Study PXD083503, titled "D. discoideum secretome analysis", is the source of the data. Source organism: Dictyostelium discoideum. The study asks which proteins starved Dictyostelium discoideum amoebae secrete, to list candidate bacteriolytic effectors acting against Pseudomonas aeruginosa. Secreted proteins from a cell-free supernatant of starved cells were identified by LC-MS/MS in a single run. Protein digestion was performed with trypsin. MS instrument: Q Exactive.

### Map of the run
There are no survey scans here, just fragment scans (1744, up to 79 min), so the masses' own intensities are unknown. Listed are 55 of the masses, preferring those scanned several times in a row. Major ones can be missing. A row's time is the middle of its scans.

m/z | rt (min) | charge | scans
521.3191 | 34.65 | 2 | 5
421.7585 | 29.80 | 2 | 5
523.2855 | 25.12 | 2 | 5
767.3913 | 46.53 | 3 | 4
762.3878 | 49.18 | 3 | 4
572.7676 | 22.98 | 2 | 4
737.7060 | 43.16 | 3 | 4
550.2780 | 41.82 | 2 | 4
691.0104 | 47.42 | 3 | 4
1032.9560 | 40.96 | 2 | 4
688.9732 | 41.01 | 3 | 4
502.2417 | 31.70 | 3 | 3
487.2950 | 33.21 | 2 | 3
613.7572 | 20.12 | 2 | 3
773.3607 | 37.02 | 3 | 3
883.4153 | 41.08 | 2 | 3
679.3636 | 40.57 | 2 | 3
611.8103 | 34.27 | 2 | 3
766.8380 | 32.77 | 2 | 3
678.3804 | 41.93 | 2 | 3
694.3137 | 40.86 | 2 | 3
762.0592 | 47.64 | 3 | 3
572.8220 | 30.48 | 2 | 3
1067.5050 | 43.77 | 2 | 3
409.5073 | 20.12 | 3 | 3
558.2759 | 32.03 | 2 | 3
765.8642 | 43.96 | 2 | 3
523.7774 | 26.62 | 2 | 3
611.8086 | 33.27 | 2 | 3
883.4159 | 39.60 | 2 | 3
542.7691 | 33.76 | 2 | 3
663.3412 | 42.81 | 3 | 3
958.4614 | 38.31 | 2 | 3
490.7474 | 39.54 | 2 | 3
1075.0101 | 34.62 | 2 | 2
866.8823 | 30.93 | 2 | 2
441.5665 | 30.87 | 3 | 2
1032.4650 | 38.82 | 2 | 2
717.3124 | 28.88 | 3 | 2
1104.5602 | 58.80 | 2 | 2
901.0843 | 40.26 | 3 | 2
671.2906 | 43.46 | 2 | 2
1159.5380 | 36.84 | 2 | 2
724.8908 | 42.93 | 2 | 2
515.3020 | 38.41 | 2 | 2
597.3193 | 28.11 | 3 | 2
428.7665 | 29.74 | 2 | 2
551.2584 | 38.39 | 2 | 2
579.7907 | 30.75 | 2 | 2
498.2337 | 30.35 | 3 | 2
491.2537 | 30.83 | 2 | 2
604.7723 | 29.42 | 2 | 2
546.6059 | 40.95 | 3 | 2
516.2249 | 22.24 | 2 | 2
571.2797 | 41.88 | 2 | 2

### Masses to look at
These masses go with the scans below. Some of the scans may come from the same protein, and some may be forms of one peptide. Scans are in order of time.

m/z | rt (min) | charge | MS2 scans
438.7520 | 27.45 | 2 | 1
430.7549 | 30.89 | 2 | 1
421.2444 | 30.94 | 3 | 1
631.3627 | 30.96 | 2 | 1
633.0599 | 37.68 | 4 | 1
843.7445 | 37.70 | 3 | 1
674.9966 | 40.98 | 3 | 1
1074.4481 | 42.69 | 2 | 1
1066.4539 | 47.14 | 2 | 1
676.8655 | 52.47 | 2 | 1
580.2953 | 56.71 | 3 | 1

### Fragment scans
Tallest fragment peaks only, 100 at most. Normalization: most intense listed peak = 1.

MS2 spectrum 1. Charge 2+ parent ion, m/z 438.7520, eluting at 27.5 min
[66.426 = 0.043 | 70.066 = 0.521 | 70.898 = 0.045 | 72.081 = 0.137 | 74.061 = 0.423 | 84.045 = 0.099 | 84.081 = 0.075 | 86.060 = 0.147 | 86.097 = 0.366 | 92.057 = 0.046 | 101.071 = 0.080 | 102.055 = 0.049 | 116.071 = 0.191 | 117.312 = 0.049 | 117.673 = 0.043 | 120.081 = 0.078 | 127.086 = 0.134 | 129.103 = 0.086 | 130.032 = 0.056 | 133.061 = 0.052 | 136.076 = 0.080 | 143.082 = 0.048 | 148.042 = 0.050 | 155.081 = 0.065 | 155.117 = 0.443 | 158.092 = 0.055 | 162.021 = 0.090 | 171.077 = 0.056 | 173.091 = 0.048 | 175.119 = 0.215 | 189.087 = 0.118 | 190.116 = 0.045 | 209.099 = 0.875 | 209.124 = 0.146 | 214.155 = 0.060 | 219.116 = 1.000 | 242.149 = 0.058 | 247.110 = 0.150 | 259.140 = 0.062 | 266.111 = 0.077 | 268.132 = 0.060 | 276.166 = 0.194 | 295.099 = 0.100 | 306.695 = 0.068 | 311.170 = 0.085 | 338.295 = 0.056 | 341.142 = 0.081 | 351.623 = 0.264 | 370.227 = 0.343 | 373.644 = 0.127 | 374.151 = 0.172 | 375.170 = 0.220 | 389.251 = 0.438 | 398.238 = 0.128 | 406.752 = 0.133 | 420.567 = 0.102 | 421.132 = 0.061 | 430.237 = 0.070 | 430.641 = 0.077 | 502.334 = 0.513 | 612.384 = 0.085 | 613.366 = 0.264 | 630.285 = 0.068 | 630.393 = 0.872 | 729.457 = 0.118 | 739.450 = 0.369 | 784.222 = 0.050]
Identified fragments: 219.116 = a(2), 630.393 = y(5), 502.334 = y(4), 389.251 = y(3), 74.061 = imm T, 86.097 = imm L/I, 613.366 = y(5)-NH3, 375.170 = b(3), 175.119 = y(1), 276.166 = y(2), 247.110 = b(2), 72.081 = imm V, 406.752 = precursor-CH4SO^2, 729.457 = y(6), 84.045 = imm Q-NH3, 612.384 = y(5)-H2O, 311.170 = b(3)-CH4SO, 101.071 = imm Q, 430.237 = precursor-NH3^2, 306.695 = y(5)-H2O^2, 259.140 = y(2)-NH3, 214.155 = int(QI-CO), 242.149 = int(QI), 158.092 = y(1)-NH3
Interpretation: M(ox)VQILTR
Match confidence: confident
Protein: Counting factor 60 (cf60, Q54PR9)

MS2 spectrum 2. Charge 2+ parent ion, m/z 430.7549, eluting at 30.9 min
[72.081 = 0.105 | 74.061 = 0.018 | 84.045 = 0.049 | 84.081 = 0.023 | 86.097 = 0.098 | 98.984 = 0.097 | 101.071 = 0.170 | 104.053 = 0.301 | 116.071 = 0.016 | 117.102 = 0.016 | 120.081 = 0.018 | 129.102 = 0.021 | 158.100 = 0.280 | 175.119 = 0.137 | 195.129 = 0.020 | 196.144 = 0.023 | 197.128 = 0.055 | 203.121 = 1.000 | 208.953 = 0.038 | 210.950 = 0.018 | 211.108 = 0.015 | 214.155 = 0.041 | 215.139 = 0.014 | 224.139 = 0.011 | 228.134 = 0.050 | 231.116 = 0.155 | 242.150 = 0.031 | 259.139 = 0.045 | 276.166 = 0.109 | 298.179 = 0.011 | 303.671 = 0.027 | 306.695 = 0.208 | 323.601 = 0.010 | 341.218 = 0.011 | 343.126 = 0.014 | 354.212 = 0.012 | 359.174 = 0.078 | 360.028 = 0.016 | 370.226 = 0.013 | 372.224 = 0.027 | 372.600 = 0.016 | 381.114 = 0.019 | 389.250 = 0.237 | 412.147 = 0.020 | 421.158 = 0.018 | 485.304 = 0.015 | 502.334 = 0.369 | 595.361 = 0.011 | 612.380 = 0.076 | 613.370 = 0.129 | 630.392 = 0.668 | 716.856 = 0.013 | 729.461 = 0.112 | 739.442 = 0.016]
Compared with scan 1, this peptide measures about 15.99 Da lighter. Shared peaks include scan 1's y(1), y(2), y(3), y(4), y(5) and y(6). Moved by the same mass: scan 1's b(2) to 231.116, b(3) to 359.174.
Identified fragments: 203.121 = a(2), 630.392 = y(5), 502.334 = y(4), 104.053 = imm M, 389.250 = y(3), 306.695 = y(5)-H2O^2, 101.071 = imm Q, 231.116 = b(2), 175.119 = y(1), 613.370 = y(5)-NH3, 729.461 = y(6), 276.166 = y(2), 72.081 = imm V, 86.097 = imm L/I, 359.174 = b(3), 612.380 = y(5)-H2O, 197.128 = int(LT-H2O), 228.134 = int(VQ), 84.045 = imm Q-NH3, 259.139 = y(2)-NH3, 214.155 = int(QI-CO), 242.150 = int(QI), 372.224 = y(3)-NH3, 74.061 = imm T, 485.304 = y(4)-NH3, 215.139 = int(LT), 341.218 = int(VQI)
Interpretation: MVQILTR
Match confidence: confident
Protein: Counting factor 60 (cf60, Q54PR9)

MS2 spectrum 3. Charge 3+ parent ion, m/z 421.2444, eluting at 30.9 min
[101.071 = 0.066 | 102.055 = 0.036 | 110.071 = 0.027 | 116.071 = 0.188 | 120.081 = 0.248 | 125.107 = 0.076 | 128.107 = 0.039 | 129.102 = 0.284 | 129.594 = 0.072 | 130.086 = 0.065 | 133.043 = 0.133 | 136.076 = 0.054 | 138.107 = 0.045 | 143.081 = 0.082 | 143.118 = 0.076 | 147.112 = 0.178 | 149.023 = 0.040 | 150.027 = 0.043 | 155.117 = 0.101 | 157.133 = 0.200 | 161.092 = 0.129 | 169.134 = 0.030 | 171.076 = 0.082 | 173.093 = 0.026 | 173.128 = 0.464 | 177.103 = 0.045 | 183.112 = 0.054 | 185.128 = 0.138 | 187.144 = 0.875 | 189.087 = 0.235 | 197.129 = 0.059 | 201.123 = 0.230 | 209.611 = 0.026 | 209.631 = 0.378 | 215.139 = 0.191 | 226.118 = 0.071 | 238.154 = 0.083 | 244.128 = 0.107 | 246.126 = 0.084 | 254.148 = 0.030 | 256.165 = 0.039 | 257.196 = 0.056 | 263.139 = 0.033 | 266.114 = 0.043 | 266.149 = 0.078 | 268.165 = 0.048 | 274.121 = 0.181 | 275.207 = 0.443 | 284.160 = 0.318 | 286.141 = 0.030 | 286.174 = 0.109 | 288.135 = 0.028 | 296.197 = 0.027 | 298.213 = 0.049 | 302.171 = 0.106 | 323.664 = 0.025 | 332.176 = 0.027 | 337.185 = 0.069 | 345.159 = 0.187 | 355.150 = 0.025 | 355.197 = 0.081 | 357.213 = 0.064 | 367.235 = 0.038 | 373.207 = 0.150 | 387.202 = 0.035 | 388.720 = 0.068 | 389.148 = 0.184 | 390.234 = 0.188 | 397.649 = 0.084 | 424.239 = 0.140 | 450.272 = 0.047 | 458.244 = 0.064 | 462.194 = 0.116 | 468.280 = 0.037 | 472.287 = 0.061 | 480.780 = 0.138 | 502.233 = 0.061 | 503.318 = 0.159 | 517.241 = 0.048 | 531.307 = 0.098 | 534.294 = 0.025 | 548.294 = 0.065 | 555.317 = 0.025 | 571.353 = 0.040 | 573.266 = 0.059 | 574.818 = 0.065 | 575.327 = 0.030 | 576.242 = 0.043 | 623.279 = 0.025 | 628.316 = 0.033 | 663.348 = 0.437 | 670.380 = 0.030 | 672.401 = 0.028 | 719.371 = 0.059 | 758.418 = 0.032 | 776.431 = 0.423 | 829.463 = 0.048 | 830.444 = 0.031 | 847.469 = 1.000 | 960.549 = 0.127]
Identified fragments: 847.469 = y(7), 187.144 = int(TI-CO), 173.128 = a(2), 275.207 = y(2), 663.348 = y(5), 776.431 = y(6), 284.160 = b(3)-H2O, 129.102 = y(1)-H2O, 189.087 = int(ST), 201.123 = b(2), 157.133 = int(IA-CO), 215.139 = int(TI), 390.234 = y(3), 345.159 = int(ALC(cam)), 389.148 = int(C(cam)ID), 274.121 = int(LC(cam)), 147.112 = y(1), 503.318 = y(4), 373.207 = y(3)-NH3, 424.239 = y(7)^2, 185.128 = int(IA), 480.780 = y(8)^2, 133.043 = imm C(cam), 161.092 = int(ST-CO), 960.549 = y(8), 286.174 = int(TIA), 244.128 = int(DK), 302.171 = b(3), 531.307 = y(9)^2, 246.126 = int(LC(cam)-CO), 171.076 = int(ST-H2O), 129.594 = y(2)-NH3^2, 388.720 = y(6)^2, 130.086 = y(1)-NH3, 574.818 = y(10)^2, 458.244 = int(IALC(cam)), 357.213 = int(IDK), 502.233 = int(LC(cam)ID), 197.129 = int(TI-H2O), 257.196 = y(2)-H2O, 183.112 = b(2)-H2O, 298.213 = int(IAL), 829.463 = y(7)-H2O, 268.165 = int(TIA-H2O), 517.241 = int(C(cam)IDK), 138.107 = y(2)^2, 468.280 = b(5)-H2O, 387.202 = int(LC(cam)I), 758.418 = y(6)-H2O, 830.444 = y(7)-NH3, 332.176 = y(5)^2, 323.664 = y(5)-NH3^2
Interpretation: LSTIALC(cam)IDKK
Match confidence: confident
Protein: Ribonuclease T2 (DDB_G0295845, C7FZY2)

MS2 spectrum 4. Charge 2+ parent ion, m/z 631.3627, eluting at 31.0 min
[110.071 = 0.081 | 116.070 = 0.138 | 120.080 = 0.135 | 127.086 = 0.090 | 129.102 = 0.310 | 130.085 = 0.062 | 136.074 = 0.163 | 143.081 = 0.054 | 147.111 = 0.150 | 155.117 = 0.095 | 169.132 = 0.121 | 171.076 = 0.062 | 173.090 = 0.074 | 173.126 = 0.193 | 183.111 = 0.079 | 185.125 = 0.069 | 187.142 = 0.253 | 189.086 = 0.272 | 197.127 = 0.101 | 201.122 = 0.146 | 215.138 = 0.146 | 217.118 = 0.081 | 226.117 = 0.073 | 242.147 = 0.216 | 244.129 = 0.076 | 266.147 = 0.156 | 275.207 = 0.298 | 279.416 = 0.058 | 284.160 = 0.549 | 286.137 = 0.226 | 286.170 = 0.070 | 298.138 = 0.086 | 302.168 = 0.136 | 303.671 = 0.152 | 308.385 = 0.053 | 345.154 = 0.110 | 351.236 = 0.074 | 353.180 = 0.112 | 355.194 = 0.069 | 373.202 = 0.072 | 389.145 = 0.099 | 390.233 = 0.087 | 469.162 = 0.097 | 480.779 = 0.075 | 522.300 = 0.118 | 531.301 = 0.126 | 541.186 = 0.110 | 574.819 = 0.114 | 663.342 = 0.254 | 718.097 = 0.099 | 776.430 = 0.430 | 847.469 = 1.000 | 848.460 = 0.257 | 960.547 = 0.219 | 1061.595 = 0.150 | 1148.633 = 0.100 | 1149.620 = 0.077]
Same neutral mass as scan 3, in a different charge state and at about the same time. Shared peaks include that scan's y(3), y(5), y(6), y(7), y(8), y(8)^2, y(9)^2 and y(10)^2.
Identified fragments: 847.469 = y(7), 284.160 = b(3)-H2O, 776.430 = y(6), 129.102 = y(1)-H2O, 275.207 = y(2), 189.086 = int(ST), 663.342 = y(5), 187.142 = int(TI-CO), 960.547 = y(8), 173.126 = a(2), 1061.595 = y(9), 147.111 = y(1), 201.122 = b(2), 215.138 = int(TI), 302.168 = b(3), 531.301 = y(9)^2, 522.300 = y(9)-H2O^2, 574.819 = y(10)^2, 345.154 = int(ALC(cam)), 197.127 = int(TI-H2O), 1148.633 = y(10), 389.145 = int(C(cam)ID), 390.233 = y(3), 183.111 = b(2)-H2O, 244.129 = int(DK), 480.779 = y(8)^2, 373.202 = y(3)-NH3, 171.076 = int(ST-H2O), 130.085 = y(1)-NH3
Interpretation: LSTIALC(cam)IDKK
Match confidence: confident
Protein: Ribonuclease T2 (DDB_G0295845, C7FZY2)

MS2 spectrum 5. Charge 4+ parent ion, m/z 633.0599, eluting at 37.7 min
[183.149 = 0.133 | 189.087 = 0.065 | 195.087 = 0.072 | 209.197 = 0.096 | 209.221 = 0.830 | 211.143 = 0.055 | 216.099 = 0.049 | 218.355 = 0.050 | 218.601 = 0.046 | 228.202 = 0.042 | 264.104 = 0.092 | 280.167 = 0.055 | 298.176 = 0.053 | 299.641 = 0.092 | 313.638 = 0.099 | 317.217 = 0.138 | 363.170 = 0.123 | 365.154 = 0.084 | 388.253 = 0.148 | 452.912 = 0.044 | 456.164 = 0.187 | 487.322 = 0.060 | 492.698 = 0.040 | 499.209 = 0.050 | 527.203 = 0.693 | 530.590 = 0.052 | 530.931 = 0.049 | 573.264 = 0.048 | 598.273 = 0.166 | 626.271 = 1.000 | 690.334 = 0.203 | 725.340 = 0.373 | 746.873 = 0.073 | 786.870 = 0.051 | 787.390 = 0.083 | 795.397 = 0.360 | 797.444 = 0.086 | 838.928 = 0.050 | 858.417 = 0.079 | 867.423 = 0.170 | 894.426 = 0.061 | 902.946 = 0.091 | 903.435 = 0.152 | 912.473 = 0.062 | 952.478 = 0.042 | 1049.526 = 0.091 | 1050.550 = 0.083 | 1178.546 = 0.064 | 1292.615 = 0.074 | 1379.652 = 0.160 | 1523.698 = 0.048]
Identified fragments: 626.271 = b(6), 527.203 = b(5), 725.340 = b(7), 795.397 = y(14)^2, 690.334 = y(12)^2, 456.164 = b(4), 867.423 = y(16)^2, 598.273 = a(6), 1379.652 = y(12), 388.253 = y(4), 317.217 = y(3), 183.149 = int(PI-CO), 363.170 = b(7)^2, 313.638 = b(6)^2, 264.104 = b(5)^2, 1049.526 = y(9), 902.946 = y(17)^2, 797.444 = y(7), 858.417 = y(16)-H2O^2, 1292.615 = y(11), 746.873 = y(13)^2, 195.087 = b(2), 912.473 = y(8), 894.426 = y(17)-NH3^2, 487.322 = y(5), 211.143 = int(PI), 280.167 = int(SPI-H2O), 298.176 = int(SPI), 499.209 = a(5), 216.099 = int(AGS), 952.478 = y(18)^2
Interpretation: HGTC(cam)AVVAGSPISNEHDYFVAGLK
Match confidence: confident
Protein: Ribonuclease T2 (DDB_G0295845, C7FZY2)

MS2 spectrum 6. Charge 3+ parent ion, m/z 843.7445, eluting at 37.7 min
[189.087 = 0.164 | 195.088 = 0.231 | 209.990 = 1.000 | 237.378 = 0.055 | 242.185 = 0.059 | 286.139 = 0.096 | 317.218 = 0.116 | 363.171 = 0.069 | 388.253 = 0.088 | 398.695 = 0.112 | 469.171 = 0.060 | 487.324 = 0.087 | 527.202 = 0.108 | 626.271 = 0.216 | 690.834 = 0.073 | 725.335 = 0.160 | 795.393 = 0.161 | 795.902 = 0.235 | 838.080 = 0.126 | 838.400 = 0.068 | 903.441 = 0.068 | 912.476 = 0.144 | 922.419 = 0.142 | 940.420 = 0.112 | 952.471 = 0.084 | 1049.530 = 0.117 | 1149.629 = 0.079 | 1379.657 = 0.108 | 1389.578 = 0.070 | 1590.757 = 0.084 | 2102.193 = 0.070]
Same neutral mass as scan 5, at another charge and at about the same time. Recurring here: scan 5's y(3), y(4), y(5), y(8), y(9), y(12), y(14)^2 and y(18)^2.
Identified fragments: 195.088 = b(2), 626.271 = b(6), 795.393 = y(14)^2, 725.335 = b(7), 912.476 = y(8), 922.419 = b(10)-H2O, 838.080 = precursor-NH3^3, 1049.530 = y(9), 317.218 = y(3), 940.420 = b(10), 398.695 = b(8)^2, 527.202 = b(5), 1379.657 = y(12), 388.253 = y(4), 487.324 = y(5), 952.471 = y(18)^2, 363.171 = b(7)^2, 242.185 = y(2)-H2O
Interpretation: HGTC(cam)AVVAGSPISNEHDYFVAGLK
Match confidence: confident
Protein: Ribonuclease T2 (DDB_G0295845, C7FZY2)

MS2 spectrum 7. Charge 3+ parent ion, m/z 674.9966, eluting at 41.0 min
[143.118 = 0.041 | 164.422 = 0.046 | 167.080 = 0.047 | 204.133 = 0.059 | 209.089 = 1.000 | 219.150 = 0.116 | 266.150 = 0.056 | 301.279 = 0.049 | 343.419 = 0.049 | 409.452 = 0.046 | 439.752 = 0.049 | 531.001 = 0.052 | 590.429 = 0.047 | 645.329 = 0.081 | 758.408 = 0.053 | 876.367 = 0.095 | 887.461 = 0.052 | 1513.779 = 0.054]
Identified fragments: 219.150 = a(2), 645.329 = y(6), 204.133 = y(2), 266.150 = y(5)^2, 758.408 = y(7), 887.461 = y(8)
Interpretation: FVPSVESGMTTEINNNVGK
Match confidence: fairly confident
Protein: UPF0522 protein C (DDB_G0271242, Q55BA2)

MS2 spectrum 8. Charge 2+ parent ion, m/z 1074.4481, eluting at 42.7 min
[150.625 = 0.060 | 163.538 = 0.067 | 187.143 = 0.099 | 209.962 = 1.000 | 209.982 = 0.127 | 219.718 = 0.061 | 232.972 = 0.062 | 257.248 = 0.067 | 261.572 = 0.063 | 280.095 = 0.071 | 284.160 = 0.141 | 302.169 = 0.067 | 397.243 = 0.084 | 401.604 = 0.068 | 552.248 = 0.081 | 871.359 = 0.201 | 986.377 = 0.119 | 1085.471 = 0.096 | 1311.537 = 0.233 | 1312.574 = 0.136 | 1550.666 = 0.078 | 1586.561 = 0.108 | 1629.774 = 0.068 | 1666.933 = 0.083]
Identified fragments: 1311.537 = y(12), 871.359 = y(8), 284.160 = b(3)-H2O, 986.377 = y(9), 187.143 = a(2), 1085.471 = y(10), 397.243 = b(4)-H2O, 552.248 = y(5), 302.169 = b(3)
Interpretation: TLSIM(ox)DC(cam)PEVDGFDTC(cam)SGK
Match confidence: fairly confident
Protein: Ribonuclease T2 (DDB_G0295845, C7FZY2)

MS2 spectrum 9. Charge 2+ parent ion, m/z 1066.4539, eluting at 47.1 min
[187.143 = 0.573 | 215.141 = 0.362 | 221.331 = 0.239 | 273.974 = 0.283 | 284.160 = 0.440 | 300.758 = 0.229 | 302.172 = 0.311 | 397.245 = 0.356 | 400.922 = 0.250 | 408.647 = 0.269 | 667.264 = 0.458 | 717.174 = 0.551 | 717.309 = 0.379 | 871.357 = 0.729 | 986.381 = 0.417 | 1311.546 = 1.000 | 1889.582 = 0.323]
Relative to scan 8, this peptide measures about 15.99 Da lighter. Shared peaks include that scan's b(3), y(8), y(9) and y(12).
Identified fragments: 1311.546 = y(12), 871.357 = y(8), 187.143 = a(2), 667.264 = y(6), 284.160 = b(3)-H2O, 986.381 = y(9), 215.141 = b(2), 397.245 = b(4)-H2O, 302.172 = b(3)
Interpretation: TLSIMDC(cam)PEVDGFDTC(cam)SGK
Match confidence: fairly confident
Protein: Ribonuclease T2 (DDB_G0295845, C7FZY2)

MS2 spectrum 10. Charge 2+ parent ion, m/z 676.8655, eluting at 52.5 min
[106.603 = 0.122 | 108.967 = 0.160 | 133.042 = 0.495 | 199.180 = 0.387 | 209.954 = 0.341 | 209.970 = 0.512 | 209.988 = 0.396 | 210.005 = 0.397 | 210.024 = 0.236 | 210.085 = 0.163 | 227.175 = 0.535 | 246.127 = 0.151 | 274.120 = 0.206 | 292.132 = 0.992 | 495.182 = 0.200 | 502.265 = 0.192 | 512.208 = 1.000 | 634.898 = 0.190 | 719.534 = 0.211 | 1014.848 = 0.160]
Identified fragments: 512.208 = int(PNQGD), 292.132 = y(2), 227.175 = b(2), 133.042 = imm C(cam), 199.180 = a(2), 274.120 = y(2)-H2O, 502.265 = y(4)
Interpretation: IIIPNQGDPIC(cam)I
Match confidence: fairly confident
Protein: cAMP/cGMP-dependent 3',5'-cAMP/cGMP phosphodiesterase A (pdsA, P12019)

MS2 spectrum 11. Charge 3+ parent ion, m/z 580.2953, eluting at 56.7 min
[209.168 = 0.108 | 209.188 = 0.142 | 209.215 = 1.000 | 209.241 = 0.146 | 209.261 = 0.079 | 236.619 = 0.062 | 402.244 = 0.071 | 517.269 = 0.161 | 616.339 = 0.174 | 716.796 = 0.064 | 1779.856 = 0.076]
Identified fragments: 616.339 = y(5), 517.269 = y(4), 402.244 = y(3)
Interpretation: LGM(ox)STFLEEVVDNIR
Match confidence: tentative
Protein: Counting factor 60 (cf60, Q54PR9), if the peptide is right

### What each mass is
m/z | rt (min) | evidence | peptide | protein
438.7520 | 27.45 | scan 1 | M(ox)VQILTR | cf60
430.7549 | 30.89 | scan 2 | MVQILTR | cf60
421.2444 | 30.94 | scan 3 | LSTIALC(cam)IDKK | Ribonuclease T2 (C7FZY2)
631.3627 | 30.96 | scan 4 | LSTIALC(cam)IDKK | Ribonuclease T2 (C7FZY2)
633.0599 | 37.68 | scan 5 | HGTC(cam)AVVAGSPISNEHDYFVAGLK | Ribonuclease T2 (C7FZY2)
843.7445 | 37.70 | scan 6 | HGTC(cam)AVVAGSPISNEHDYFVAGLK | Ribonuclease T2 (C7FZY2)
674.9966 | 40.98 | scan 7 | FVPSVESGMTTEINNNVGK | DDB_G0271242
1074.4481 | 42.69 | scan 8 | TLSIM(ox)DC(cam)PEVDGFDTC(cam)SGK | Ribonuclease T2 (C7FZY2)
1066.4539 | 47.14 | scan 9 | TLSIMDC(cam)PEVDGFDTC(cam)SGK | Ribonuclease T2 (C7FZY2)
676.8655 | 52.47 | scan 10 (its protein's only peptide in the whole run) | IIIPNQGDPIC(cam)I | pdsA (rests on one peptide)
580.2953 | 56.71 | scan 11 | LGM(ox)STFLEEVVDNIR (uncertain) | cf60, if the peptide is right

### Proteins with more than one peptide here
- Scans 3, 4, 5, 6, 8 and 9: 3 peptides of Ribonuclease T2 (DDB_G0295845, C7FZY2). These scans cover residues 124-147 and 197-226 of its 236 residues.